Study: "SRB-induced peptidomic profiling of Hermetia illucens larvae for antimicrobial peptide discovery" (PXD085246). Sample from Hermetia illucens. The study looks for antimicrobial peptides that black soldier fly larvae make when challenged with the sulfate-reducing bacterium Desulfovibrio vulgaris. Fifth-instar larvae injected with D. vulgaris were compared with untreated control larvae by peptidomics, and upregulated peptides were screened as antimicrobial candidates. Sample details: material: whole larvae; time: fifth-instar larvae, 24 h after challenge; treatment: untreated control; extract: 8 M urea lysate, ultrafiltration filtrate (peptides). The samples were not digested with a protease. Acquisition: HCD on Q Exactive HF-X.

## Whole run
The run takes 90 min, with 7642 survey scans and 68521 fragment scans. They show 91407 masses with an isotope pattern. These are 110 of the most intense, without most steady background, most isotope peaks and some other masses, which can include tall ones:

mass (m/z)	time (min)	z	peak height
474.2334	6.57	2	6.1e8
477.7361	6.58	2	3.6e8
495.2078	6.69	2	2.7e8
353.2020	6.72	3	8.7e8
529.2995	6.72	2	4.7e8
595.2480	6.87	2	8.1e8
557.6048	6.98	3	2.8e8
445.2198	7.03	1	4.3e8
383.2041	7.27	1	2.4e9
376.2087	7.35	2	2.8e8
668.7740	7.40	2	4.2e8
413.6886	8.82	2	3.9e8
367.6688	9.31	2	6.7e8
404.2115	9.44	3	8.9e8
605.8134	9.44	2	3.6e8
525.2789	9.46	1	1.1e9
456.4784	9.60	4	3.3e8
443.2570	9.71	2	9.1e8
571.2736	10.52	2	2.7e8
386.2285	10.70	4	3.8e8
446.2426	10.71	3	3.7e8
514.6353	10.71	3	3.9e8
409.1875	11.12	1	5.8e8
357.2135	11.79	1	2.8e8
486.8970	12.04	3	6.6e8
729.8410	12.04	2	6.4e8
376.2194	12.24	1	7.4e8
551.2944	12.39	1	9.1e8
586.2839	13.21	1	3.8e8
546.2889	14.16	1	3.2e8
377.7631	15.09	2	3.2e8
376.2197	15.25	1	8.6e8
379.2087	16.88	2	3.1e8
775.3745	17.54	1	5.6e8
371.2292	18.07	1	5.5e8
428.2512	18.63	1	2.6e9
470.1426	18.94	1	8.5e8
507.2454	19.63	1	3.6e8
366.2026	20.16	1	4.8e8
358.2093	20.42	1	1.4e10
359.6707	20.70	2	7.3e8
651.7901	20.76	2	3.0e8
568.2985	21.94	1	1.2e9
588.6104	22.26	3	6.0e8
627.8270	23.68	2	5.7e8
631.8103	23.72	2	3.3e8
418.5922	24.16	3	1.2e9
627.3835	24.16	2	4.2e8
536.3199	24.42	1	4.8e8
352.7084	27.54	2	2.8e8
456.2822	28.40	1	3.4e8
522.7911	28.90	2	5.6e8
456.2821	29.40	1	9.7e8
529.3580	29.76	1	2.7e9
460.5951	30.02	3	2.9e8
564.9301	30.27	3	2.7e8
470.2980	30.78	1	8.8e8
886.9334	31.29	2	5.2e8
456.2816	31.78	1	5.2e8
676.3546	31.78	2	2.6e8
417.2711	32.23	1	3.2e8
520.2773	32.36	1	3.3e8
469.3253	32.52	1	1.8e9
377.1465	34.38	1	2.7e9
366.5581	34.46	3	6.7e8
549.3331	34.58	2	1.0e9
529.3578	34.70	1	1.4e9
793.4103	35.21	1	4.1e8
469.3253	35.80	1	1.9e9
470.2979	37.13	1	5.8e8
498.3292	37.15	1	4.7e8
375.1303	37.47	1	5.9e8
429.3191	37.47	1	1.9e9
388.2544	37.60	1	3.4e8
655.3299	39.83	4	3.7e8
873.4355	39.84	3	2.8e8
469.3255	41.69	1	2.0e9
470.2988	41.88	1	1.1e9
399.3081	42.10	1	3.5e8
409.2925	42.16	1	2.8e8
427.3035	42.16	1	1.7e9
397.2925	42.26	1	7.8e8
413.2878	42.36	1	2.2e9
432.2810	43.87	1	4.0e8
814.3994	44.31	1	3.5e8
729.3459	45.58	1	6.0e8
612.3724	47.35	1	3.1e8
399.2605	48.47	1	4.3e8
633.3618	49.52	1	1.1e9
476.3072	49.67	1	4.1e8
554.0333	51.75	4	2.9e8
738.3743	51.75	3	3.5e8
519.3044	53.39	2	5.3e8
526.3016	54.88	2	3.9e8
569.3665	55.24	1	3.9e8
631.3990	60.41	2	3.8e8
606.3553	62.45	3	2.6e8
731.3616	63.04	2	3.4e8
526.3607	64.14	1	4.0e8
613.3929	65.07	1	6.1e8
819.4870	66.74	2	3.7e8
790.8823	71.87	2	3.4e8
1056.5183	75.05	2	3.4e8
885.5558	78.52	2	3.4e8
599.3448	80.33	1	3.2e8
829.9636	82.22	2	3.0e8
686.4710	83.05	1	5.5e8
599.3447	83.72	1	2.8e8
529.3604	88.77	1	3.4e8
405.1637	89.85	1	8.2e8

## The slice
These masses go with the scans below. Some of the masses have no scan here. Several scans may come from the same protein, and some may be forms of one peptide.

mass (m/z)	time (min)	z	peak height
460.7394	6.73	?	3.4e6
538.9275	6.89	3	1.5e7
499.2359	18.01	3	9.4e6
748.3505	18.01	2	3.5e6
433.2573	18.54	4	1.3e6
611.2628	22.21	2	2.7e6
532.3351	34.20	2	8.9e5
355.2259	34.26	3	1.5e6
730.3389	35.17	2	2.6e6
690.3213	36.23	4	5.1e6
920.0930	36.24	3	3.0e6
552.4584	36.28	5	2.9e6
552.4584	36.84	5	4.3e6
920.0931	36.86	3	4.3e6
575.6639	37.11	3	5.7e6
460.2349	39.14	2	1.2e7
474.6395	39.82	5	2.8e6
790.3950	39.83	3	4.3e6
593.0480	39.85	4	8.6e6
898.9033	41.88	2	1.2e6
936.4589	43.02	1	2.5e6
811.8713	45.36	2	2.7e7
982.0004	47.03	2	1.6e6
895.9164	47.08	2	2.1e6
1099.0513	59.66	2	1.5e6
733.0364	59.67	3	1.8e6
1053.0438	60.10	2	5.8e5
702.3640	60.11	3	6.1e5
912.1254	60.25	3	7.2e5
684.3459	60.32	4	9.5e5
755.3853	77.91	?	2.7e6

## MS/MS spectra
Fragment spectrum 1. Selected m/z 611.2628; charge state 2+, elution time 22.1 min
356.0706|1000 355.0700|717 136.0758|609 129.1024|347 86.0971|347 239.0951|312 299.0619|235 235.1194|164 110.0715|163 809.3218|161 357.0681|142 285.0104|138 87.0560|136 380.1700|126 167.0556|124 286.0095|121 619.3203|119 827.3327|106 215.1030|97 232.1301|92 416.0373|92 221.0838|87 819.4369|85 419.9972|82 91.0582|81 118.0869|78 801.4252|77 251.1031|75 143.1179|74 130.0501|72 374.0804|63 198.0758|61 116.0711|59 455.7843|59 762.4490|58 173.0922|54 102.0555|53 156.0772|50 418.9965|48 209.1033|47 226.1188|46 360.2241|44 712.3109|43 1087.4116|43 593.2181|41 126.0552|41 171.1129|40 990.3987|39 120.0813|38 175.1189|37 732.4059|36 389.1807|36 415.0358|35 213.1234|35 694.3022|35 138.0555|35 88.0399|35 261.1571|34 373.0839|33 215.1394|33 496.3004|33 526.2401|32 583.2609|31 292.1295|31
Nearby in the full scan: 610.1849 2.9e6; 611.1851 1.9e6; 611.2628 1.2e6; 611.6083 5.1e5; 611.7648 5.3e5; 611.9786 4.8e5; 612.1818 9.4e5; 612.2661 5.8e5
Fragment assignments:
| m/z | ion |
|---|---|
| 118.0869 | y1 +V |
| 232.1301 | y2 +N |
| 235.1194 | b2 +HP |
| 526.2401 | b4 +YQ |
| 583.2609 | b5 +G |
| 292.1295 | b5++ |
| 712.3109 | b6 +E |
| 827.3327 | b7 +D |
| 990.3987 | b8 +Y |
| 215.1030 | y2-NH3 |
| 380.1700 | b3-H2O |
| 694.3022 | b6-H2O |
| 809.3218 | b7-H2O |
| 1087.4116 | b9-NH3 |
| 389.1807 | internal PYQ |
| 87.0560 | imm. N |
| 88.0399 | imm. D |
| 102.0555 | imm. E |
| 110.0715 | imm. H |
| 136.0758 | imm. Y |
Leading candidate: HPYQGEDYNV (firm, 99%)
Another precursor seems to contribute: AVRYELSVGLNKGHKTSKIKNV (4+, m/z 611.11): b2 171.1129, y3 360.2241, b5 619.3203, b6 732.4059, b7 819.4369

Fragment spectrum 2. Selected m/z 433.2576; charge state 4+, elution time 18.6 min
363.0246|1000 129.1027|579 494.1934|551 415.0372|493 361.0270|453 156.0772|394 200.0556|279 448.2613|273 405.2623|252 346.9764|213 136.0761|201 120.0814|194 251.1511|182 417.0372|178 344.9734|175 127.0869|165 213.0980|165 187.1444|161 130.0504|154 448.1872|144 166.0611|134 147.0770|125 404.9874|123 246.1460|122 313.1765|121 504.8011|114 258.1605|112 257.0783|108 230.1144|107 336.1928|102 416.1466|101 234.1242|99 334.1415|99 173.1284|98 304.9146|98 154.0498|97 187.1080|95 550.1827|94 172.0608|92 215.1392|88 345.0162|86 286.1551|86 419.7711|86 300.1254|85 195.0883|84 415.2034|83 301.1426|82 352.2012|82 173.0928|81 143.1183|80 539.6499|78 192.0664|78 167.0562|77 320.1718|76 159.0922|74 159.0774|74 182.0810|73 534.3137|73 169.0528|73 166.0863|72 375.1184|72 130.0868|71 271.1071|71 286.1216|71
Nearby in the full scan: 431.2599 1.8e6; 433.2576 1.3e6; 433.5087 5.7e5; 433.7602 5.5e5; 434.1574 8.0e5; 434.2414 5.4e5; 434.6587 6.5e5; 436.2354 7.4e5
Fragment assignments:
| m/z | ion |
|---|---|
| 156.0772 | y1 +H |
| 213.0980 | y2 +G |
| 448.2613 | y8++ |
| 504.8011 | y9++ +I |
| 539.6499 | y14+++ |
| 404.9874 | y14++++ |
| 251.1511 | b2 +IH |
| 352.2012 | b3 +T |
| 195.0883 | y2-H2O |
Leading candidate: IHTLEKIGKREIVGH (good, 90%)

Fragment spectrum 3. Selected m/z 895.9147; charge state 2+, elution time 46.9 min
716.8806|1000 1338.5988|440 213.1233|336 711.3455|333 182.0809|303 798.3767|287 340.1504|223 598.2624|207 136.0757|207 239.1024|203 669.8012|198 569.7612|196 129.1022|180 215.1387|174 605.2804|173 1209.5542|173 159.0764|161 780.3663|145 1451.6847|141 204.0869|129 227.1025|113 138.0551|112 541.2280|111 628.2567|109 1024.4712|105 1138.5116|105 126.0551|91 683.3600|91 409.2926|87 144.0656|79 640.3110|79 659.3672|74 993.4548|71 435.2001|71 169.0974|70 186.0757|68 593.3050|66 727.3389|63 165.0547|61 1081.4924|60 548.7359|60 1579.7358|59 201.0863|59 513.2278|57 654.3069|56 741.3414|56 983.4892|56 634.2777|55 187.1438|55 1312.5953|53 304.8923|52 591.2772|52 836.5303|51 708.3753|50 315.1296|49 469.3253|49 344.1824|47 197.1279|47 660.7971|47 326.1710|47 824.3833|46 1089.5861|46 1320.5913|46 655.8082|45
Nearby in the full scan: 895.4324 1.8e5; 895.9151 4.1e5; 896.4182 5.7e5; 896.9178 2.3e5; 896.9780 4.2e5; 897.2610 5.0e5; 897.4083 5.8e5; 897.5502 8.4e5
Fragment assignments:
| m/z | ion |
|---|---|
| 182.0809 | y1 +Y |
| 239.1024 | y2 +G |
| 340.1504 | y3 +T |
| 993.4548 | y10 |
| 169.0974 | b2 +AP |
| 435.2001 | b4 +EH |
| 598.2624 | b5 +Y |
| 711.3455 | b6 +I |
| 798.3767 | b7 +S |
| 1024.4712 | b9 +PE |
| 1081.4924 | b10 +G |
| 1138.5116 | b11 +G |
| 569.7612 | b11++ |
| 1209.5542 | b12 +A |
| 605.2804 | b12++ |
| 1338.5988 | b13 +E |
| 669.8012 | b13++ |
| 1451.6847 | b14 +I |
| 780.3663 | b7-H2O |
| 1320.5913 | b13-H2O |
| 660.7971 | b13-H2O++ |
| 159.0764 | internal TG |
| 187.1438 | internal IT-CO |
| 197.1279 | internal IT-H2O |
| 201.0863 | internal AE |
| 215.1387 | internal IT |
| 227.1025 | internal PE |
| 315.1296 | internal EGGA |
| 326.1710 | internal EIT-H2O |
| 344.1824 | internal EIT |
| 541.2280 | internal PEGGAE |
| 640.3110 | internal PEHYI |
| 727.3389 | internal PEHYIS |
| 136.0757 | imm. Y |
Leading candidate: APEHYISPEGGAEITGY (firm, 99%)

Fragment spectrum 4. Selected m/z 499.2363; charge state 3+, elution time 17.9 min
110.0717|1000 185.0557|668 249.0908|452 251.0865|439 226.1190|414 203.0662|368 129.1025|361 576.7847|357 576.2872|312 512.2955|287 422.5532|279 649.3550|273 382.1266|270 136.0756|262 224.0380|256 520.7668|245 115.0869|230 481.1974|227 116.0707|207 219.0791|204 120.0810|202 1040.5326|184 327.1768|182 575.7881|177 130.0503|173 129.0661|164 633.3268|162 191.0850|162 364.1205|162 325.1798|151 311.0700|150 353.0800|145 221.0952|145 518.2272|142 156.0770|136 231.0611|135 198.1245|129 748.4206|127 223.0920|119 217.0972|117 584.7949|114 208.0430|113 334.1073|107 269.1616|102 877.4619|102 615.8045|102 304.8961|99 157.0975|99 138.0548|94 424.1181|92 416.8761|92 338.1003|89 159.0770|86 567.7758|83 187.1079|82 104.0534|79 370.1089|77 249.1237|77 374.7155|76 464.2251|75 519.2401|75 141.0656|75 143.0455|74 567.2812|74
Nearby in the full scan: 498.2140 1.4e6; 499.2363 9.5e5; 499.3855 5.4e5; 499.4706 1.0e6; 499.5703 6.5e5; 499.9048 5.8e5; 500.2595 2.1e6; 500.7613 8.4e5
Fragment assignments:
| m/z | ion |
|---|---|
| 269.1616 | y2 +HL |
| 512.2955 | y4 +SR |
| 649.3550 | y5 +H |
| 325.1798 | y5++ |
| 748.4206 | y6 +V |
| 374.7155 | y6++ |
| 877.4619 | y7 +E |
| 1040.5326 | y8 +Y |
| 520.7668 | y8++ |
| 584.7949 | y9++ +Q |
| 633.3268 | y10++ +P |
| 422.5532 | y10+++ |
| 231.0611 | b2 +DD |
| 575.7881 | y9-H2O++ |
| 576.2872 | y9-NH3++ |
| 203.0662 | a2 |
| 518.2272 | internal PQYE |
| 110.0717 | imm. H |
| 136.0756 | imm. Y |
| 576.7847 | y9-NH3++ iso1 |
Leading candidate: DDPQYEVHSRHL (firm, 99%)

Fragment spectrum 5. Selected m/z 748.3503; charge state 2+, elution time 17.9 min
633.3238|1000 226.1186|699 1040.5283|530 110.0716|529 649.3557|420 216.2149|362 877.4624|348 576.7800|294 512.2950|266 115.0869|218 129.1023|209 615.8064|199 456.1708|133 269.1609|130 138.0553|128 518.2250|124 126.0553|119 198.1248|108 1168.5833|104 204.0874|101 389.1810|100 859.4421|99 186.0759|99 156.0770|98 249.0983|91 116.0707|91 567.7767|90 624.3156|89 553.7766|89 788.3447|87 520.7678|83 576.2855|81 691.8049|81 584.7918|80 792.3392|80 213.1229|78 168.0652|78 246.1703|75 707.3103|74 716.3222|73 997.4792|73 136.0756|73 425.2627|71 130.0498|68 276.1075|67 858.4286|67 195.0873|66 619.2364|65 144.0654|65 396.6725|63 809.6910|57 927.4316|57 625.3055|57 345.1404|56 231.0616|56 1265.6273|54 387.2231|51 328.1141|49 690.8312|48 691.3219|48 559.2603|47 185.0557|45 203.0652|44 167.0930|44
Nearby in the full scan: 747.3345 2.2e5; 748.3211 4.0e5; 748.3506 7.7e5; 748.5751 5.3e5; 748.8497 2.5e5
Same neutral mass as scan 4, at another charge and at about the same time. Shared peaks include that scan's y2, y4, y5, y7, y8, y8++, y9++ and y10++.
Fragment assignments:
| m/z | ion |
|---|---|
| 269.1609 | y2 +HL |
| 425.2627 | y3 +R |
| 512.2950 | y4 +S |
| 649.3557 | y5 +H |
| 877.4624 | y7 +EV |
| 1040.5283 | y8 +Y |
| 520.7678 | y8++ |
| 1168.5833 | y9 +Q |
| 584.7918 | y9++ |
| 633.3238 | y10++ +P |
| 690.8312 | y11++ +D |
| 231.0616 | b2 +DD |
| 328.1141 | b3 +P |
| 456.1708 | b4 +Q |
| 619.2364 | b5 +Y |
| 576.2855 | y9-NH3++ |
| 624.3156 | y10-H2O++ |
| 203.0652 | a2 |
| 198.1248 | internal PQ-CO |
| 226.1186 | internal PQ |
| 389.1810 | internal PQY |
| 518.2250 | internal PQYE |
| 110.0716 | imm. H |
| 136.0756 | imm. Y |
Leading candidate: DDPQYEVHSRHL (firm, 99%)

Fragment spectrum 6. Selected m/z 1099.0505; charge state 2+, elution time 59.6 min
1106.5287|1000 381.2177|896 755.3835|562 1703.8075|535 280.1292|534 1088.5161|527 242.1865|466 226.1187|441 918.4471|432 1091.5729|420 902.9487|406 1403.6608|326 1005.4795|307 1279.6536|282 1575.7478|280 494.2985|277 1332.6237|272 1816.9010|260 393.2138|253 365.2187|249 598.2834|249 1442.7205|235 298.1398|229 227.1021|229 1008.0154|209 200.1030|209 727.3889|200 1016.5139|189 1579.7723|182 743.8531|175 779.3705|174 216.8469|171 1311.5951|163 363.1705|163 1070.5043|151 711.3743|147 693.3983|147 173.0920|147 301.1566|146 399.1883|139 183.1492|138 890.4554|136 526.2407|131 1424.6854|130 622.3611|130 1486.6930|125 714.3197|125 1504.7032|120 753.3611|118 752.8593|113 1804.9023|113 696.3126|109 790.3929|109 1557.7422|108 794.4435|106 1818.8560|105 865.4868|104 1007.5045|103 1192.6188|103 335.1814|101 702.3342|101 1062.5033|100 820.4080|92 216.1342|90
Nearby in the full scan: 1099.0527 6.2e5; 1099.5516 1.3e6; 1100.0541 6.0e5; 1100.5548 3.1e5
Fragment assignments:
| m/z | ion |
|---|---|
| 381.2177 | y3 +KSF |
| 494.2985 | y4 +I |
| 622.3611 | y5 +Q |
| 693.3983 | y6 +A |
| 794.4435 | y7 +T |
| 865.4868 | y8 +A |
| 1091.5729 | y10 +PE |
| 1192.6188 | y11 +T |
| 1279.6536 | y12 +S |
| 1442.7205 | y13 +Y |
| 1579.7723 | y14 +H |
| 790.3929 | y14++ |
| 1804.9023 | y16 +PQ |
| 902.9487 | y16++ |
| 1008.0154 | y18++ +PL |
| 280.1292 | b3 +(pyro)-QAP |
| 393.2138 | b4 +L |
| 755.3835 | b7 +PQH |
| 918.4471 | b8 +Y |
| 1005.4795 | b9 +S |
| 1106.5287 | b10 +T |
| 1332.6237 | b12 +PE |
| 1403.6608 | b13 +A |
| 702.3342 | b13++ |
| 1504.7032 | b14 +T |
| 752.8593 | b14++ |
| 1575.7478 | b15 +A |
| 1703.8075 | b16 +Q |
| 1816.9010 | b17 +I |
| 1016.5139 | b19++ +KS |
| 1088.5161 | b10-H2O |
| 1486.6930 | b14-H2O |
| 743.8531 | b14-H2O++ |
| 1557.7422 | b15-H2O |
| 779.3705 | b15-H2O++ |
| 1007.5045 | b19-H2O++ |
| 365.2187 | a4 |
| 727.3889 | a7 |
| 890.4554 | a8 |
| 173.0920 | internal AT |
| 200.1030 | internal AQ |
| 216.1342 | internal KS |
| 226.1187 | internal PQ |
| 227.1021 | internal PE |
| 242.1865 | internal IK |
| 298.1398 | internal PEA |
| 399.1883 | internal TPEA |
| 526.2407 | internal PQHY |
| 598.2834 | internal PEATAQ |
| 714.3197 | internal PQHYST |
| 753.3611 | b14++ iso1 |
Leading candidate: (pyro)-QAPLPQHYSTPEATAQIKSF (firm, 99%)

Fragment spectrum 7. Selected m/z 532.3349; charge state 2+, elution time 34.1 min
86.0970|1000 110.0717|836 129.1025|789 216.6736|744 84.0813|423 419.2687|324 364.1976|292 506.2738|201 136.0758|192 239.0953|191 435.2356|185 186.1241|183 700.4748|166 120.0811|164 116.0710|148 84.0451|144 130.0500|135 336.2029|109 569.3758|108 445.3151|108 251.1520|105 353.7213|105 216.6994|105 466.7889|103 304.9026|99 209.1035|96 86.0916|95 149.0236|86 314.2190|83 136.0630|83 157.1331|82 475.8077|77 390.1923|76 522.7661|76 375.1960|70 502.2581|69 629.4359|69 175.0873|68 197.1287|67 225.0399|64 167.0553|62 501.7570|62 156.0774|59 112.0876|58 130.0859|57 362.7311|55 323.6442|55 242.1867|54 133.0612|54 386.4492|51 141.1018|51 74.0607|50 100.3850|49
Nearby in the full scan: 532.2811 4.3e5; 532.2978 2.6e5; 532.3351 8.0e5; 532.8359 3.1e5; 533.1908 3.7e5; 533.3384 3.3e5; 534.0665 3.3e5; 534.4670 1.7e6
Fragment assignments:
| m/z | ion |
|---|---|
| 445.3151 | y4 |
| 629.4359 | y6 +AI |
| 700.4748 | y7 +A |
| 419.2687 | y8++ +H |
| 475.8077 | y9++ +L |
| 364.1976 | b3 +(ac)-ALH |
| 435.2356 | b4 +A |
| 506.2738 | b5 +A |
| 466.7889 | b9++ |
| 242.1867 | y2-H2O |
| 336.2029 | a3 |
| 314.2190 | internal KGK |
| 84.0813 | imm. K-NH3 |
| 86.0970 | imm. L/I |
| 110.0717 | imm. H |
Leading candidate: (ac)-ALHAAIKGKL (firm, 98%)

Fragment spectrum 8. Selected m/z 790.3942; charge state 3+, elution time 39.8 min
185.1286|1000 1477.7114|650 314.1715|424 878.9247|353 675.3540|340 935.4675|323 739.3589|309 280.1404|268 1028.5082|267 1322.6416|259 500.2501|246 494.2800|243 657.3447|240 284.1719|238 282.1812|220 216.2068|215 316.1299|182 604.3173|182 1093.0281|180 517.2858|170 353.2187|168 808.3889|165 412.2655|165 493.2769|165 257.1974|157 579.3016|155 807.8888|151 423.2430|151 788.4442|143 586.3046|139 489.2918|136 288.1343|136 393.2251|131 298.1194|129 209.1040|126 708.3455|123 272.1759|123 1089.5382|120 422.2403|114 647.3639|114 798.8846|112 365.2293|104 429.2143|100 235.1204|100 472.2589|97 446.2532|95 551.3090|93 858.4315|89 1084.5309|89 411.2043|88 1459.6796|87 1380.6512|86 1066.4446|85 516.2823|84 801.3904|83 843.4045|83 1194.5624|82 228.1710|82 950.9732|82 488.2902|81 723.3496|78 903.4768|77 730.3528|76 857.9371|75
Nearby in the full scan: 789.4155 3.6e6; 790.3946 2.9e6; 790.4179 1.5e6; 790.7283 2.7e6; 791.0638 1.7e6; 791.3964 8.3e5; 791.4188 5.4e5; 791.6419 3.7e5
Fragment assignments:
| m/z | ion |
|---|---|
| 284.1719 | y2 +KH |
| 412.2655 | y3 +K |
| 788.4442 | y6 +YNV |
| 903.4768 | y7 +D |
| 1089.5382 | y9 +GE |
| 1380.6512 | y11 +YQ |
| 1477.7114 | y12 +P |
| 739.3589 | y12++ |
| 807.8888 | y13++ +H |
| 843.4045 | y14++ +A |
| 878.9247 | y15++ +A |
| 935.4675 | y16++ +I |
| 1028.5082 | y17++ +W |
| 1093.0281 | y18++ +E |
| 185.1286 | b2 +AL |
| 314.1715 | b3 +E |
| 500.2501 | b4 +W |
| 730.3528 | y12-H2O++ |
| 798.8846 | y13-H2O++ |
| 472.2589 | a4 |
| 209.1040 | internal AH |
| 228.1710 | internal VK |
| 235.1204 | internal HP |
| 257.1974 | internal KK |
| 280.1404 | internal AAH |
| 288.1343 | internal EW-CO |
| 298.1194 | internal EW-H2O |
| 316.1299 | internal EW |
| 393.2251 | internal IAAH |
| 411.2043 | internal LEW-H2O |
| 429.2143 | internal LEW |
| 808.3889 | y13++ iso1 |
Leading candidate: ALEWIAAHPYQGEDYNVKKH (firm, 99%)

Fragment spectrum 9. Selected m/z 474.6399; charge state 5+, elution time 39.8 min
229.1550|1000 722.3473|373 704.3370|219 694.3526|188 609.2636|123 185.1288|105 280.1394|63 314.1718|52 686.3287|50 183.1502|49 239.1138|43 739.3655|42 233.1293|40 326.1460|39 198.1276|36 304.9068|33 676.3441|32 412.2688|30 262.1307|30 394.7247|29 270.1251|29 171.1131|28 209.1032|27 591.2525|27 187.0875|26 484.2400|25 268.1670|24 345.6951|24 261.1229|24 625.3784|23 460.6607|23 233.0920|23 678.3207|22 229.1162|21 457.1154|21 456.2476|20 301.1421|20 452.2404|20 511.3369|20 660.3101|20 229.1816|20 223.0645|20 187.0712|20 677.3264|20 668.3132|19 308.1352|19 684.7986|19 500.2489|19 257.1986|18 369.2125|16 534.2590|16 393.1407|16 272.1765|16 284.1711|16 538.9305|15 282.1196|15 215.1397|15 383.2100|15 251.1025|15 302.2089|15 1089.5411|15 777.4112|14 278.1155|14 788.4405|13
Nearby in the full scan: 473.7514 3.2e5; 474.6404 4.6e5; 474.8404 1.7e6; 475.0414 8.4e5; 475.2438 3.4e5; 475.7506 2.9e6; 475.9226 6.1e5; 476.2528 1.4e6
Same neutral mass as scan 8, at another charge and at about the same time. Recurring here: that scan's b2, b3, b4, y2, y3, y6, y9 and y12++.
Fragment assignments:
| m/z | ion |
|---|---|
| 284.1711 | y2 +KH |
| 412.2688 | y3 +K |
| 511.3369 | y4 +V |
| 625.3784 | y5 +N |
| 788.4405 | y6 +Y |
| 394.7247 | y6++ |
| 452.2404 | y7++ +D |
| 1089.5411 | y9 +GE |
| 739.3655 | y12++ +PYQ |
| 538.9305 | y13+++ +H |
| 185.1288 | b2 +AL |
| 314.1718 | b3 +E |
| 500.2489 | b4 +W |
| 198.1276 | y3-NH3++ |
Leading candidate: ALEWIAAHPYQGEDYNVKKH (good, 90%)

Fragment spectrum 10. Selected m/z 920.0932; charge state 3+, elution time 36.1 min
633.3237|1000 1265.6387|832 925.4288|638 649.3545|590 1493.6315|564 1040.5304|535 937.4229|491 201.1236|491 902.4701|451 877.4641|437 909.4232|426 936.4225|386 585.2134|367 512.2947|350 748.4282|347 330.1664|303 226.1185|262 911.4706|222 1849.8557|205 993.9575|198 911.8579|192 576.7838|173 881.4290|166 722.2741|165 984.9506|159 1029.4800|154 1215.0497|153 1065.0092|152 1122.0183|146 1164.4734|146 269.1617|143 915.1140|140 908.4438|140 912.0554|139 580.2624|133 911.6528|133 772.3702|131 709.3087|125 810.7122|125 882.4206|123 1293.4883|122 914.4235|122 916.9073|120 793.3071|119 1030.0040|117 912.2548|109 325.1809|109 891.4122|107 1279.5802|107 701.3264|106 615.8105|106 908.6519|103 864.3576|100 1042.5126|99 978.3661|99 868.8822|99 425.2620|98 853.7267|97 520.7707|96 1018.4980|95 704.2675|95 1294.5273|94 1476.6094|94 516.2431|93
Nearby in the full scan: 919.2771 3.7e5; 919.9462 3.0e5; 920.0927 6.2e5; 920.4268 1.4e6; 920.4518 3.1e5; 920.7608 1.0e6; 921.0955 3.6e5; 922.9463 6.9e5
Fragment assignments:
| m/z | ion |
|---|---|
| 269.1617 | y2 +HL |
| 425.2620 | y3 +R |
| 512.2947 | y4 +S |
| 649.3545 | y5 +H |
| 325.1809 | y5++ |
| 748.4282 | y6 +V |
| 877.4641 | y7 +E |
| 1040.5304 | y8 +Y |
| 520.7707 | y8++ |
| 1265.6387 | y10 +PQ |
| 633.3237 | y10++ |
| 1849.8557 | y15 |
| 925.4288 | y15++ |
| 993.9575 | y16++ +H |
| 1029.4800 | y17++ +A |
| 1122.0183 | y19++ +NA |
| 1215.0497 | y20++ +W |
| 1279.5802 | y21++ +E |
| 201.1236 | b2 +SL |
| 330.1664 | b3 +E |
| 516.2431 | b4 +W |
| 701.3264 | b6 +NA |
| 772.3702 | b7 +A |
| 909.4232 | b8 +H |
| 1493.6315 | b13 |
| 916.9073 | y15-NH3++ |
| 984.9506 | y16-H2O++ |
| 891.4122 | b8-H2O |
| 1476.6094 | b13-NH3 |
| 881.4290 | a8 |
| 914.4235 | precursor-NH3+++ |
| 226.1185 | internal PQ |
| 585.2134 | internal PEEND |
Leading candidate: SLEWNAAHPEENDPQYEVHSRHL (firm, 99%)

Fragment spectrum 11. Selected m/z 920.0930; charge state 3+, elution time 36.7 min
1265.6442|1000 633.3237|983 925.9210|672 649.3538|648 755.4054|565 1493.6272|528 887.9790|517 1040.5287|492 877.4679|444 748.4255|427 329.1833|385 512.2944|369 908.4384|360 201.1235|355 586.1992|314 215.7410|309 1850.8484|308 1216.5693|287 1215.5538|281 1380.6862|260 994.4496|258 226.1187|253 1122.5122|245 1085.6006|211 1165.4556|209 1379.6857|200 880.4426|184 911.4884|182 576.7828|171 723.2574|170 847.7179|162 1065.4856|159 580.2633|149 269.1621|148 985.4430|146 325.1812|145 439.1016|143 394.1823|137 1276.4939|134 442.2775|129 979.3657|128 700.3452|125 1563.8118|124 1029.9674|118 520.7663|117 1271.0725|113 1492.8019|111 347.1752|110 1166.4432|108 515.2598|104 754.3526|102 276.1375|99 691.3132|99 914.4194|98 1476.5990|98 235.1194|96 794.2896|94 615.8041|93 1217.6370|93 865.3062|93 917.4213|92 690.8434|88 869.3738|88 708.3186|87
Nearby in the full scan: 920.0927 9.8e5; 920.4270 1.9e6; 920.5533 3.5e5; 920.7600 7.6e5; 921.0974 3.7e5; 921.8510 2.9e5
Compared with scan 4, the neutral mass is about 1262.57 Da heavier. The peaks in common include scan 4's y4, y5, y5++, y6, y7, y8, y8++ and y10++. Moved by the same mass: that scan's b2 to 1493.6272 (b13 here).
Fragment assignments:
| m/z | ion |
|---|---|
| 269.1621 | y2 +HL |
| 512.2944 | y4 +SR |
| 649.3538 | y5 +H |
| 325.1812 | y5++ |
| 748.4255 | y6 +V |
| 877.4679 | y7 +E |
| 1040.5287 | y8 +Y |
| 520.7663 | y8++ |
| 1265.6442 | y10 +PQ |
| 633.3237 | y10++ |
| 1380.6862 | y11 +D |
| 690.8434 | y11++ |
| 1850.8484 | y15 |
| 925.9210 | y15++ |
| 994.4496 | y16++ +H |
| 1029.9674 | y17++ +A |
| 1065.4856 | y18++ +A |
| 1122.5122 | y19++ +N |
| 1215.5538 | y20++ +W |
| 201.1235 | b2 +SL |
| 329.1833 | b3 +Q |
| 515.2598 | b4 +W |
| 700.3452 | b6 +NA |
| 908.4384 | b8 +AH |
| 1493.6272 | b13 |
| 985.4430 | y16-H2O++ |
| 1271.0725 | y21-NH3++ |
| 754.3526 | b7-NH3 |
| 1476.5990 | b13-NH3 |
| 880.4426 | a8 |
| 914.4194 | precursor-NH3+++ |
| 226.1187 | internal PQ |
| 235.1194 | internal HP |
| 394.1823 | internal NAAH |
| 586.1992 | internal PEEDD |
Leading candidate: SLQWNAAHPEEDDPQYEVHSRHL (firm, 99%)

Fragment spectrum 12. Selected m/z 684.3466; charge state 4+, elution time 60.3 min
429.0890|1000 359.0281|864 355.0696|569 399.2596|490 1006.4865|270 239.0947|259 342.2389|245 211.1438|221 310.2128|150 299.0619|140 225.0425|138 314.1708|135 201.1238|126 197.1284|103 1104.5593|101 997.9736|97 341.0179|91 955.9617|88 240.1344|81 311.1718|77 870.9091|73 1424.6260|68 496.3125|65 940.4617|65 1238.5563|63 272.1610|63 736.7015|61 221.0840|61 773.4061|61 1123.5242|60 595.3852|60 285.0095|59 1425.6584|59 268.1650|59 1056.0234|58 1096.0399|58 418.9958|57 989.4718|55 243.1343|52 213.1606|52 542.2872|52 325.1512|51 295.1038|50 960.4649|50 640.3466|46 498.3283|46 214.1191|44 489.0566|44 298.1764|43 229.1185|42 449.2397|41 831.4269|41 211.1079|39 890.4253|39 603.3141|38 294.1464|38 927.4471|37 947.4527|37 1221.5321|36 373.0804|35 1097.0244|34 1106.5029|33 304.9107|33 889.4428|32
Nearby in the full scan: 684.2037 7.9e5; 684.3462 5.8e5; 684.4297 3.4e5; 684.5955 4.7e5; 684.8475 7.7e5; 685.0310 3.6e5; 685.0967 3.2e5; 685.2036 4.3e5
Fragment assignments:
| m/z | ion |
|---|---|
| 831.4269 | y6 |
| 960.4649 | y7 +E |
| 1123.5242 | y8 +Y |
| 1238.5563 | y9 +D |
| 1424.6260 | y10 +W |
| 870.9091 | y13++ +TSK |
| 927.4471 | y14++ +L |
| 955.9617 | y15++ +G |
| 1006.4865 | y16++ +T |
| 1056.0234 | y17++ +V |
| 1104.5593 | y18++ +P |
| 736.7015 | y18+++ |
| 314.1708 | b3 +ALE |
| 1106.5029 | y8-NH3 |
| 1221.5321 | y9-NH3 |
| 947.4527 | y15-NH3++ |
| 997.9736 | y16-NH3++ |
| 1096.0399 | y18-NH3++ |
Leading candidate: ALEVNPVTGLTSKWDYENNRWKN (firm, 99%)

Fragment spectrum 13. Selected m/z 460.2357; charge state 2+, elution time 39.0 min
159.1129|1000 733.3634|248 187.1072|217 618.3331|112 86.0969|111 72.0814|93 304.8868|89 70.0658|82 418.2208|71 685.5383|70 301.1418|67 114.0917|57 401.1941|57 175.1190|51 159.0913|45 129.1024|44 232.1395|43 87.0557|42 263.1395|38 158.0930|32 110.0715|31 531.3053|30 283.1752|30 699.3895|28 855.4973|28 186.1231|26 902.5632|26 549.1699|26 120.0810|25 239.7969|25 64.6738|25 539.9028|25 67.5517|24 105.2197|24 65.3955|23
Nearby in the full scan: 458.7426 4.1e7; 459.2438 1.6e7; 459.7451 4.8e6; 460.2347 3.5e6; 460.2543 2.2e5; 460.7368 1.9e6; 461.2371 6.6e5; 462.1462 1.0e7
Fragment assignments:
| m/z | ion |
|---|---|
| 175.1190 | y1 +R |
| 232.1395 | y2 +G |
| 418.2208 | y3 +W |
| 531.3053 | y4 +L |
| 618.3331 | y5 +S |
| 733.3634 | y6 +D |
| 187.1072 | b2 +SV |
| 158.0930 | y1-NH3 |
| 401.1941 | y3-NH3 |
| 159.1129 | a2 |
| 72.0814 | imm. V |
| 86.0969 | imm. L/I |
| 159.0913 | imm. W |
Leading candidate: SVDSLWGR (good, 90%)

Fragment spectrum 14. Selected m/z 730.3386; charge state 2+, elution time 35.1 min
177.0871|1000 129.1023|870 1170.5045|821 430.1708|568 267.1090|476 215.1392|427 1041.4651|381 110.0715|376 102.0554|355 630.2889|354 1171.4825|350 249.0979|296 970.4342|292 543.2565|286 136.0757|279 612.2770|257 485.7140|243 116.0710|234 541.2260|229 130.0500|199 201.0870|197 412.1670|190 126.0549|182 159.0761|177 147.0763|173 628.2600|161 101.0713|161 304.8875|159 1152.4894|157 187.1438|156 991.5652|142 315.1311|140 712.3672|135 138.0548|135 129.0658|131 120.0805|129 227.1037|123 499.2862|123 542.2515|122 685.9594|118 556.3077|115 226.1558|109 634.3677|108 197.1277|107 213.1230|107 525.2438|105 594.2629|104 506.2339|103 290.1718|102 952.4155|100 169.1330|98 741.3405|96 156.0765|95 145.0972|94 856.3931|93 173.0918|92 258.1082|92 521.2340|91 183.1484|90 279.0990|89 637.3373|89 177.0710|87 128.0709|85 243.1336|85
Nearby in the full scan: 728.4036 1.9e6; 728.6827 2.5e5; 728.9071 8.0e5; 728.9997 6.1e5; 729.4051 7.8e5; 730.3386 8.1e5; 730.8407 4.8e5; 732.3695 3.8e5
Fragment assignments:
| m/z | ion |
|---|---|
| 177.0871 | y2 +TG |
| 290.1718 | y3 +I |
| 267.1090 | b2 +EH |
| 430.1708 | b3 +Y |
| 543.2565 | b4 +I |
| 630.2889 | b5 +S |
| 856.3931 | b7 +PE |
| 970.4342 | b9 +GG |
| 485.7140 | b9++ |
| 1041.4651 | b10 +A |
| 521.2340 | b10++ |
| 1170.5045 | b11 +E |
| 159.0761 | y2-H2O |
| 249.0979 | b2-H2O |
| 412.1670 | b3-H2O |
| 525.2438 | b4-H2O |
| 612.2770 | b5-H2O |
| 952.4155 | b9-H2O |
| 1152.4894 | b11-H2O |
| 102.0554 | a1 |
| 101.0713 | internal GA-CO |
| 129.0658 | internal GA |
| 173.0918 | internal AE-CO |
| 187.1438 | internal IT-CO |
| 197.1277 | internal IT-H2O |
| 201.0870 | internal AE |
| 215.1392 | internal IT |
| 227.1037 | internal PE |
| 243.1336 | internal EI |
| 258.1082 | internal GAE |
| 315.1311 | internal EGGA |
| 541.2260 | internal PEGGAE |
| 110.0715 | imm. H |
| 136.0757 | imm. Y |
Leading candidate: EHYISPEGGAEITG (firm, 99%)

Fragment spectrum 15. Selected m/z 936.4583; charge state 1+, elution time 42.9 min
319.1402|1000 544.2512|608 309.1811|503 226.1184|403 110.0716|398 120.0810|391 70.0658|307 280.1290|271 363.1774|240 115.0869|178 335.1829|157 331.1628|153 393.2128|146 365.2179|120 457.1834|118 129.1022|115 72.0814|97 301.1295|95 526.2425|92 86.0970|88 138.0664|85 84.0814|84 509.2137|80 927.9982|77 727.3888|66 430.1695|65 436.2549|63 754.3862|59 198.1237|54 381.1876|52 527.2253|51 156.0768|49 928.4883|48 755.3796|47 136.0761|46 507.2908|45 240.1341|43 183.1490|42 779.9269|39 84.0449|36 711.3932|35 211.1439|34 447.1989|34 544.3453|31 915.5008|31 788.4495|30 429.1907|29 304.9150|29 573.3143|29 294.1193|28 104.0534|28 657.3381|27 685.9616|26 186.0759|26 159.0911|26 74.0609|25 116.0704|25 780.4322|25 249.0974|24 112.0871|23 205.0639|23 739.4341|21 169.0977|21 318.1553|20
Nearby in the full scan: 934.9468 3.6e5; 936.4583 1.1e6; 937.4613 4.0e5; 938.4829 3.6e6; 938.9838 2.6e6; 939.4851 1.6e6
Compared with scan 6, this peptide measures about 1260.64 Da lighter. Shared peaks include scan 6's b3, b4 and b7. Shifted by that mass: that scan's y14 to 319.1402 (y2 here).
Fragment assignments:
| m/z | ion |
|---|---|
| 319.1402 | y2 +HY |
| 447.1989 | y3 +Q |
| 544.2512 | y4 +P |
| 657.3381 | y5 +L |
| 754.3862 | y6 +P |
| 280.1290 | b3 +(pyro)-QAP |
| 393.2128 | b4 +L |
| 755.3796 | b7 +PQH |
| 301.1295 | y2-H2O |
| 429.1907 | y3-H2O |
| 526.2425 | y4-H2O |
| 527.2253 | y4-NH3 |
| 84.0449 | a1 |
| 365.2179 | a4 |
| 727.3888 | a7 |
| 169.0977 | internal AP |
| 183.1490 | internal PL-CO |
| 198.1237 | internal PQ-CO |
| 211.1439 | internal PL |
| 226.1184 | internal PQ |
| 363.1774 | internal PQH |
| 436.2549 | internal PLPQ |
| 573.3143 | internal PLPQH |
| 70.0658 | imm. P |
| 86.0970 | imm. L/I |
| 110.0716 | imm. H |
| 136.0761 | imm. Y |
Leading candidate: (pyro)-QAPLPQHY (firm, 99%)

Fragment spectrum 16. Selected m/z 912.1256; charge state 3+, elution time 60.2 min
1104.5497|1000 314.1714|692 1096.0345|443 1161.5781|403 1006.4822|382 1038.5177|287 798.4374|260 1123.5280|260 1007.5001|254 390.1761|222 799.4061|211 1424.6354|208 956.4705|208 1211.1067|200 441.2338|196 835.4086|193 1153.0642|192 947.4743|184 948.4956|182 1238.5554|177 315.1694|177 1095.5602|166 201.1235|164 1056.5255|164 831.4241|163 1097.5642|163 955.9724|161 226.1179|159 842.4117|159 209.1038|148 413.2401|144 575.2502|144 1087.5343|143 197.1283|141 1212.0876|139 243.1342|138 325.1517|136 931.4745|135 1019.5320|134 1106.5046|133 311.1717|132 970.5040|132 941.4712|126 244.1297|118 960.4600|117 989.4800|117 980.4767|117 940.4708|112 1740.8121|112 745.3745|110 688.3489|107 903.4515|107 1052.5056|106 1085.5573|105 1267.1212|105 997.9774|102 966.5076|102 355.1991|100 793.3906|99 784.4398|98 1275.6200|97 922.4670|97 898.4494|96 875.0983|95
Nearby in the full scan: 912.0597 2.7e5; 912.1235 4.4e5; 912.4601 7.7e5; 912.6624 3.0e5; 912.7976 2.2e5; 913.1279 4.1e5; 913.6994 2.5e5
Same neutral mass as scan 12, in a different charge state and at about the same time. The peaks in common include that scan's y6, y7, y8, y9, y10, y15++, y16++ and y18++.
Fragment assignments:
| m/z | ion |
|---|---|
| 831.4241 | y6 |
| 960.4600 | y7 +E |
| 1123.5280 | y8 +Y |
| 1238.5554 | y9 +D |
| 1424.6354 | y10 +W |
| 1740.8121 | y13 +TSK |
| 955.9724 | y15++ +GL |
| 1006.4822 | y16++ +T |
| 1104.5497 | y18++ +PV |
| 1161.5781 | y19++ +N |
| 1211.1067 | y20++ +V |
| 1275.6200 | y21++ +E |
| 314.1714 | b3 +ALE |
| 413.2401 | b4 +V |
| 244.1297 | y2-NH3 |
| 1106.5046 | y8-NH3 |
| 997.9774 | y16-NH3++ |
| 1096.0345 | y18-NH3++ |
| 1153.0642 | y19-NH3++ |
| 1267.1212 | y21-NH3++ |
| 197.1283 | internal PV |
| 201.1235 | internal VT |
| 243.1342 | internal LE |
| 311.1717 | internal VNP |
| 355.1991 | internal PVTG |
| 956.4705 | y15++ iso1 |
Leading candidate: ALEVNPVTGLTSKWDYENNRWKN (firm, 99%)

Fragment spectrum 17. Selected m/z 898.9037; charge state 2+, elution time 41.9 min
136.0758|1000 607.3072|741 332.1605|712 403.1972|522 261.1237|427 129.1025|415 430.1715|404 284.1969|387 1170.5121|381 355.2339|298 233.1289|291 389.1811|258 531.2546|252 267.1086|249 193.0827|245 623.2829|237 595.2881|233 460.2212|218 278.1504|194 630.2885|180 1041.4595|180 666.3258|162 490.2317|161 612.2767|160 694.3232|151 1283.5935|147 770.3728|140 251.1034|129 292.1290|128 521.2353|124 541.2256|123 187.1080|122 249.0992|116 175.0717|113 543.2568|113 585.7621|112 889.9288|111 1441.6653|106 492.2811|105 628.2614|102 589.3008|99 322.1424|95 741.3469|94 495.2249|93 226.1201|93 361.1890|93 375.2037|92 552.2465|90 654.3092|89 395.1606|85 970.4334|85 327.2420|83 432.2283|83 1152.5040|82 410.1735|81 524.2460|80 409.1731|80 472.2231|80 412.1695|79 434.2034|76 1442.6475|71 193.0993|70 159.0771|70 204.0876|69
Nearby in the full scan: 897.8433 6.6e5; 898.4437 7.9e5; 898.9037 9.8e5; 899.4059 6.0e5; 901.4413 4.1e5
Against scan 14, this peptide measures about 337.13 Da heavier. The peaks in common include that scan's b2, b3, b4, b5, b9, b10, b10++ and b11.
Fragment assignments:
| m/z | ion |
|---|---|
| 193.0827 | y2 +SS |
| 267.1086 | b2 +EH |
| 430.1715 | b3 +Y |
| 543.2568 | b4 +I |
| 630.2885 | b5 +S |
| 970.4334 | b9 |
| 1041.4595 | b10 +A |
| 521.2353 | b10++ |
| 1170.5121 | b11 +E |
| 585.7621 | b11++ |
| 1283.5935 | b12 +I |
| 1441.6653 | b14 +TG |
| 175.0717 | y2-H2O |
| 395.1606 | y4-H2O |
| 249.0992 | b2-H2O |
| 412.1695 | b3-H2O |
| 612.2767 | b5-H2O |
| 1152.5040 | b11-H2O |
| 322.1424 | internal TGY |
| 409.1731 | internal TGYS |
| 541.2256 | internal PEGGAE |
| 136.0758 | imm. Y |
Leading candidate: EHYISPEGGAEITGYSS (firm, 99%)

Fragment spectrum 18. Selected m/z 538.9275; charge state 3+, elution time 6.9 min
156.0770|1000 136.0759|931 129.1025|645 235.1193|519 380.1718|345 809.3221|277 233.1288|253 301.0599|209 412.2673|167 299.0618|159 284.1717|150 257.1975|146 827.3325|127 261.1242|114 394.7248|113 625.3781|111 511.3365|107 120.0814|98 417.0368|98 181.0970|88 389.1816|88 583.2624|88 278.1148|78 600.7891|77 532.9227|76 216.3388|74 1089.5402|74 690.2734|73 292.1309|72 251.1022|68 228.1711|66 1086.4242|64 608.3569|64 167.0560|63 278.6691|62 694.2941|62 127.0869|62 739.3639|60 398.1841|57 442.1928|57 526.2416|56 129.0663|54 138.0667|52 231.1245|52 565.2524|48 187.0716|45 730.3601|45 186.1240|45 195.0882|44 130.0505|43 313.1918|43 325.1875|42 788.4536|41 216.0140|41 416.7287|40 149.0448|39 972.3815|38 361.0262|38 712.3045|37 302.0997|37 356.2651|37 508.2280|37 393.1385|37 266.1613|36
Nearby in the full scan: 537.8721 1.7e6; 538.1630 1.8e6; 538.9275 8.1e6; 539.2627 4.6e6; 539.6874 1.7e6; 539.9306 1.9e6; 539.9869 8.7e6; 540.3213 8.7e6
Compared with scan 1, this peptide measures about 393.25 Da heavier. Recurring here: that scan's b2, b4, b5, b6 and b7. Shifted by that mass: that scan's y1 to 511.3365 (y4 here), y2 to 625.3781 (y5 here).
Fragment assignments:
| m/z | ion |
|---|---|
| 156.0770 | y1 +H |
| 284.1717 | y2 +K |
| 412.2673 | y3 +K |
| 511.3365 | y4 +V |
| 625.3781 | y5 +N |
| 313.1918 | y5++ |
| 394.7248 | y6++ +Y |
| 1089.5402 | y9 +GED |
| 739.3639 | y12++ +PYQ |
| 235.1193 | b2 +HP |
| 398.1841 | b3 +Y |
| 526.2416 | b4 +Q |
| 583.2624 | b5 +G |
| 712.3045 | b6 +E |
| 827.3325 | b7 +D |
| 730.3601 | b12++ |
| 138.0667 | y1-H2O |
| 266.1613 | y2-H2O |
| 608.3569 | y5-NH3 |
| 600.7891 | y10-NH3++ |
| 380.1718 | b3-H2O |
| 508.2280 | b4-H2O |
| 565.2524 | b5-H2O |
| 694.2941 | b6-H2O |
| 809.3221 | b7-H2O |
| 972.3815 | b8-H2O |
| 1086.4242 | b9-H2O |
| 532.9227 | precursor-H2O+++ |
| 187.0716 | internal GE |
| 228.1711 | internal VK |
| 233.1288 | internal PY-CO |
| 257.1975 | internal KK |
| 261.1242 | internal PY |
| 278.1148 | internal YN |
| 292.1309 | internal YQ |
| 302.0997 | internal GED |
| 356.2651 | internal VKK |
| 389.1816 | internal PYQ |
| 393.1385 | internal DYN |
| 690.2734 | internal PYQGED |
| 136.0759 | imm. Y |
Leading candidate: HPYQGEDYNVKKH (firm, 99%)

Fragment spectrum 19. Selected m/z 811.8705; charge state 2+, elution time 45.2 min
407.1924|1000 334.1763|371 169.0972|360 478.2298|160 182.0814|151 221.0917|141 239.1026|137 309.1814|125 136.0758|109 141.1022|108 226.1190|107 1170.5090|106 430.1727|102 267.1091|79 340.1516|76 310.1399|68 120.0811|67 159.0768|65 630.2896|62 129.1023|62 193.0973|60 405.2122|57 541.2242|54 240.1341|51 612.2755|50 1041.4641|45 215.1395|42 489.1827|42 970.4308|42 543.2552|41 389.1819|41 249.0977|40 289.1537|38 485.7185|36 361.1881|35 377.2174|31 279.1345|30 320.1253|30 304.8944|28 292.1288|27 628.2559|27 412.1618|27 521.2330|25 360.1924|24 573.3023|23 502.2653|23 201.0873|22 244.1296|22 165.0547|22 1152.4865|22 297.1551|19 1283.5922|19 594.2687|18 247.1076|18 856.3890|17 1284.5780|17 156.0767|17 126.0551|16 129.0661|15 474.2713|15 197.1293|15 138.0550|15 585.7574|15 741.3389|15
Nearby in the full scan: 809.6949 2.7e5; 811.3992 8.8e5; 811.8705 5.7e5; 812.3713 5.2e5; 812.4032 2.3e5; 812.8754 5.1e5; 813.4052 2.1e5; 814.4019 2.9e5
Against scan 14, this peptide measures about 163.06 Da heavier. The peaks in common include scan 14's b4, b5, b7, b9, b9++, b10, b10++ and b11. Moved by the same mass: that scan's y2 to 340.1516 (y3 here).
Fragment assignments:
| m/z | ion |
|---|---|
| 182.0814 | y1 +Y |
| 239.1026 | y2 +G |
| 340.1516 | y3 +T |
| 267.1091 | b2 +EH |
| 430.1727 | b3 +Y |
| 543.2552 | b4 +I |
| 630.2896 | b5 +S |
| 856.3890 | b7 +PE |
| 970.4308 | b9 +GG |
| 485.7185 | b9++ |
| 1041.4641 | b10 +A |
| 521.2330 | b10++ |
| 1170.5090 | b11 +E |
| 585.7574 | b11++ |
| 1283.5922 | b12 +I |
| 221.0917 | y2-H2O |
| 249.0977 | b2-H2O |
| 412.1618 | b3-H2O |
| 612.2755 | b5-H2O |
| 1152.4865 | b11-H2O |
| 541.2242 | internal PEGGAE |
| 136.0758 | imm. Y |
Leading candidate: EHYISPEGGAEITGY (firm, 99%)

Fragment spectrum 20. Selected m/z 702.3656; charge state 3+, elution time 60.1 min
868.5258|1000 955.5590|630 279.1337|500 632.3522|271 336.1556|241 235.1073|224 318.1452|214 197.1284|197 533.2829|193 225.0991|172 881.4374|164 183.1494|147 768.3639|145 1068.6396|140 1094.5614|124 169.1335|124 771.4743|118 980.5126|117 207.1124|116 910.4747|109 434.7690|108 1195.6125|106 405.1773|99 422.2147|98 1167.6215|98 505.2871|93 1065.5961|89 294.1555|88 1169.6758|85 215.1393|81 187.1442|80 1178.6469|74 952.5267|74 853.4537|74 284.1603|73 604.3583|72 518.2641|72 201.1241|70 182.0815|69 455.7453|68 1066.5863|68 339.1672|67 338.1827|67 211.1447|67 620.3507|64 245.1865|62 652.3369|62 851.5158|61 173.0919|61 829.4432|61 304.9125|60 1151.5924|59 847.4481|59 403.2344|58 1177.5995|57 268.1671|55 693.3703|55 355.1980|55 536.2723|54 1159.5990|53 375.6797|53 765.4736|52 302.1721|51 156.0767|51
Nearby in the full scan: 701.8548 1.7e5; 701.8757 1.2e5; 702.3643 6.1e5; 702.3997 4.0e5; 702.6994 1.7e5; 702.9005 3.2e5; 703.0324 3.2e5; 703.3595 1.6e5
Fragment assignments:
| m/z | ion |
|---|---|
| 182.0815 | y1 +Y |
| 279.1337 | y2 +P |
| 910.4747 | y8 |
| 455.7453 | y8++ |
| 339.1672 | b3 +(pyro)-QIN |
| 768.3639 | b7 |
| 881.4374 | b8 +I |
| 980.5126 | b9 +V |
| 1094.5614 | b11 +GG |
| 1195.6125 | b12 +T |
| 207.1124 | b2-H2O |
| 375.6797 | b7-H2O++ |
| 1177.5995 | b12-H2O |
| 197.1284 | a2 |
| 853.4537 | a8 |
| 952.5267 | a9 |
| 294.1555 | internal GHV |
| 422.2147 | internal QGHV |
| 533.2829 | internal PIQGH |
| 632.3522 | internal PIQGHV |
Leading candidate: (pyro)-QINGESRIVGGTPIQGHVPY (good, 90%)

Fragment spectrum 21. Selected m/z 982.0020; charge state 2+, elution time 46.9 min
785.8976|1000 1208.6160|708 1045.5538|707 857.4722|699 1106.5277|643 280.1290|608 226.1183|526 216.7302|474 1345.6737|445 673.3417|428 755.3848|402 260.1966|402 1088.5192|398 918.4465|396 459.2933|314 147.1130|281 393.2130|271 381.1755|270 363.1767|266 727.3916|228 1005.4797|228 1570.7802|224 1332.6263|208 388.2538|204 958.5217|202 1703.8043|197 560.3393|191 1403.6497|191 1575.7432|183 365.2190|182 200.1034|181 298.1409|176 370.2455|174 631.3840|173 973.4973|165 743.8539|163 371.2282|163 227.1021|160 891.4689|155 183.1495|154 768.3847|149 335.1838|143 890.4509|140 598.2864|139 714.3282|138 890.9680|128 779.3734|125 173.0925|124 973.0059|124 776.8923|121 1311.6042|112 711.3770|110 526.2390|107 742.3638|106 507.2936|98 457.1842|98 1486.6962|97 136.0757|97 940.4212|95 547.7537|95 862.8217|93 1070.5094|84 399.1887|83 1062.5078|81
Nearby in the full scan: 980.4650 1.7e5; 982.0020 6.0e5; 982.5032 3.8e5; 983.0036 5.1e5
Against scan 6, the neutral mass is about 234.10 Da lighter. The peaks in common include that scan's b7, b8, b9, b10, b12, b13, b15 and b16. Moved by the same mass: scan 6's y4 to 260.1966 (y2 here), y5 to 388.2538 (y3 here), y6 to 459.2933 (y4 here), y7 to 560.3393 (y5 here), y8 to 631.3840 (y6 here).
Fragment assignments:
| m/z | ion |
|---|---|
| 147.1130 | y1 +K |
| 260.1966 | y2 +I |
| 388.2538 | y3 +Q |
| 459.2933 | y4 +A |
| 560.3393 | y5 +T |
| 631.3840 | y6 +A |
| 857.4722 | y8 +PE |
| 958.5217 | y9 +T |
| 1045.5538 | y10 +S |
| 1208.6160 | y11 +Y |
| 1345.6737 | y12 +H |
| 673.3417 | y12++ |
| 1570.7802 | y14 +PQ |
| 785.8976 | y14++ |
| 890.9680 | y16++ +PL |
| 280.1290 | b3 +(pyro)-QAP |
| 393.2130 | b4 +L |
| 755.3848 | b7 +PQH |
| 918.4465 | b8 +Y |
| 1005.4797 | b9 +S |
| 1106.5277 | b10 +T |
| 1332.6263 | b12 +PE |
| 1403.6497 | b13 +A |
| 1575.7432 | b15 +TA |
| 1703.8043 | b16 +Q |
| 370.2455 | y3-H2O |
| 371.2282 | y3-NH3 |
| 776.8923 | y14-H2O++ |
| 1088.5192 | b10-H2O |
| 1486.6962 | b14-H2O |
| 743.8539 | b14-H2O++ |
| 779.3734 | b15-H2O++ |
| 365.2190 | a4 |
| 727.3916 | a7 |
| 890.4509 | a8 |
| 173.0925 | internal AT |
| 200.1034 | internal AQ |
| 226.1183 | internal PQ |
| 227.1021 | internal PE |
| 298.1409 | internal PEA |
| 363.1767 | internal PQH |
| 399.1887 | internal TPEA |
| 526.2390 | internal PQHY |
| 598.2864 | internal PEATAQ |
| 136.0757 | imm. Y |
| 891.4689 | y16++ iso1 |
Leading candidate: (pyro)-QAPLPQHYSTPEATAQIK (firm, 99%)

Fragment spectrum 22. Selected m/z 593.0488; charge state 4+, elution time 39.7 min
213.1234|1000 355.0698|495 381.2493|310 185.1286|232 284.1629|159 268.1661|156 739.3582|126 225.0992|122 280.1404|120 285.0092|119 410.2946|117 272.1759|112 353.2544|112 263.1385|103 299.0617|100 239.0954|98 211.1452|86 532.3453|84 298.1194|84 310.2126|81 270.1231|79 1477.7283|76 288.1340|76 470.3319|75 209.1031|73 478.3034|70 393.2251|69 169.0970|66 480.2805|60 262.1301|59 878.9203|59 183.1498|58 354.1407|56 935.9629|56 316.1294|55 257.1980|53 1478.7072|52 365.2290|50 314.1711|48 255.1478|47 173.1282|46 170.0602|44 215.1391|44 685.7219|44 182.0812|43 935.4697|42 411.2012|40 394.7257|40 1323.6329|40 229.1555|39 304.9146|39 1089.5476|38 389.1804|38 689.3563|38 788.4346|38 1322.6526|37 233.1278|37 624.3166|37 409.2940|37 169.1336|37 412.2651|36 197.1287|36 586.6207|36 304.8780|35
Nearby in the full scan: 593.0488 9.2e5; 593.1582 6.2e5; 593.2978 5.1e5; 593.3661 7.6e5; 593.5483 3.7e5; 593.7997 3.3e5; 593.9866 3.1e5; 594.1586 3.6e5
Same neutral mass as scan 9, at another charge and at about the same time. Recurring here: scan 9's b2, b3, y3, y6, y6++, y9 and y12++.
Fragment assignments:
| m/z | ion |
|---|---|
| 412.2651 | y3 +KKH |
| 788.4346 | y6 +YNV |
| 394.7257 | y6++ |
| 1089.5476 | y9 +GED |
| 1477.7283 | y12 +PYQ |
| 739.3582 | y12++ |
| 878.9203 | y15++ +AAH |
| 935.4697 | y16++ +I |
| 185.1286 | b2 +AL |
| 314.1711 | b3 +E |
| 935.9629 | y16++ iso1 |
Leading candidate: ALEWIAAHPYQGEDYNVKKH (good, 90%)

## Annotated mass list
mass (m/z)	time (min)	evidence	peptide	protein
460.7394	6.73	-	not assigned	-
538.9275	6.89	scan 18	HPYQGEDYNVKKH	Pupal cuticle protein Edg-78E (A0A7R8V0Q3)
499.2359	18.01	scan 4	DDPQYEVHSRHL	Pupal cuticle protein Edg-78E (A0A7R8V104) (or a close relative)
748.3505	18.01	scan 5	DDPQYEVHSRHL	Pupal cuticle protein Edg-78E (A0A7R8V104) (or a close relative)
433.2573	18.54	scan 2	IHTLEKIGKREIVGH	Cytochrome c oxidase subunit 4 (A0A7R8USJ3)
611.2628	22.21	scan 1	HPYQGEDYNV	Pupal cuticle protein Edg-78E (A0A7R8V0Q3)
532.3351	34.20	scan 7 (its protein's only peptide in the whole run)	(ac)-ALHAAIKGKL	V-type proton ATPase subunit F (A0A7R8YYX6) (rests on one peptide)
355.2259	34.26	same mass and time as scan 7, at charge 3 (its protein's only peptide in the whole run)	(ac)-ALHAAIKGKL	V-type proton ATPase subunit F (A0A7R8YYX6) (rests on one peptide)
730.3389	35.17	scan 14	EHYISPEGGAEITG	Pupal cuticle protein Edg-78E (A0A7R8V104)
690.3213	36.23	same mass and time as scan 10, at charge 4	SLEWNAAHPEENDPQYEVHSRHL	Pupal cuticle protein Edg-78E (A0A7R8V104)
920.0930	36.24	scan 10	SLEWNAAHPEENDPQYEVHSRHL	Pupal cuticle protein Edg-78E (A0A7R8V104)
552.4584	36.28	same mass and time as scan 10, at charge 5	SLEWNAAHPEENDPQYEVHSRHL	Pupal cuticle protein Edg-78E (A0A7R8V104)
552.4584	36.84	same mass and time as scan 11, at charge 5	SLQWNAAHPEEDDPQYEVHSRHL	a variant or close relative of Pupal cuticle protein Edg-78E (A0A7R8V104)
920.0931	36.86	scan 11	SLQWNAAHPEEDDPQYEVHSRHL	a variant or close relative of Pupal cuticle protein Edg-78E (A0A7R8V104)
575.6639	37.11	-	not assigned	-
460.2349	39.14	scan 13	SVDSLWGR	Uncharacterized protein (A0A7R8UHR0)
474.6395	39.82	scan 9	ALEWIAAHPYQGEDYNVKKH	Pupal cuticle protein Edg-78E (A0A7R8V0Q3)
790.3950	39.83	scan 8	ALEWIAAHPYQGEDYNVKKH	Pupal cuticle protein Edg-78E (A0A7R8V0Q3)
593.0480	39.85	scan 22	ALEWIAAHPYQGEDYNVKKH	Pupal cuticle protein Edg-78E (A0A7R8V0Q3)
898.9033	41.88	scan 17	EHYISPEGGAEITGYSS	Pupal cuticle protein Edg-78E (A0A7R8V104)
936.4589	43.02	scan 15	(pyro)-QAPLPQHY	Pupal cuticle protein Edg-78E (A0A7R8V0Q3)
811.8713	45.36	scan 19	EHYISPEGGAEITGY	Pupal cuticle protein Edg-78E (A0A7R8V104)
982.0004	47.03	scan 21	(pyro)-QAPLPQHYSTPEATAQIK	Pupal cuticle protein Edg-78E (A0A7R8V0Q3)
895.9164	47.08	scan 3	APEHYISPEGGAEITGY	Pupal cuticle protein Edg-78E (A0A7R8V104)
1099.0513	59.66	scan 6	(pyro)-QAPLPQHYSTPEATAQIKSF	Pupal cuticle protein Edg-78E (A0A7R8V0Q3)
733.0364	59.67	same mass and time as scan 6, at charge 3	(pyro)-QAPLPQHYSTPEATAQIKSF	Pupal cuticle protein Edg-78E (A0A7R8V0Q3)
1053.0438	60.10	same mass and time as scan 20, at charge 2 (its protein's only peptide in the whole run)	(pyro)-QINGESRIVGGTPIQGHVPY	Peptidase S1 domain-containing protein (A0A7R8V5J8) (rests on one peptide)
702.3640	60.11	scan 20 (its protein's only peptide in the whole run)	(pyro)-QINGESRIVGGTPIQGHVPY	Peptidase S1 domain-containing protein (A0A7R8V5J8) (rests on one peptide)
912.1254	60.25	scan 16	ALEVNPVTGLTSKWDYENNRWKN	Cytochrome c oxidase subunit 4 (A0A7R8USJ3)
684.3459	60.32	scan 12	ALEVNPVTGLTSKWDYENNRWKN	Cytochrome c oxidase subunit 4 (A0A7R8USJ3)
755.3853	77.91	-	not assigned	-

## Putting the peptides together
- Scans 1, 6, 8, 9, 15, 18, 21 and 22: 6 peptides of Pupal cuticle protein Edg-78E (HERILL_LOCUS13173, A0A7R8V0Q3). These scans cover residues 17-36 and 110-129 of its 129 residues.
- Scans 2, 12 and 16: 2 peptides of Cytochrome c oxidase subunit 4 (HERILL_LOCUS9041, A0A7R8USJ3). These scans cover residues 25-39 and 155-177 of its 177 residues.
- Scans 3, 4, 5, 10, 11, 14, 17 and 19: 7 peptides of Pupal cuticle protein Edg-78E (HERILL_LOCUS13165, A0A7R8V104) or of its close relatives.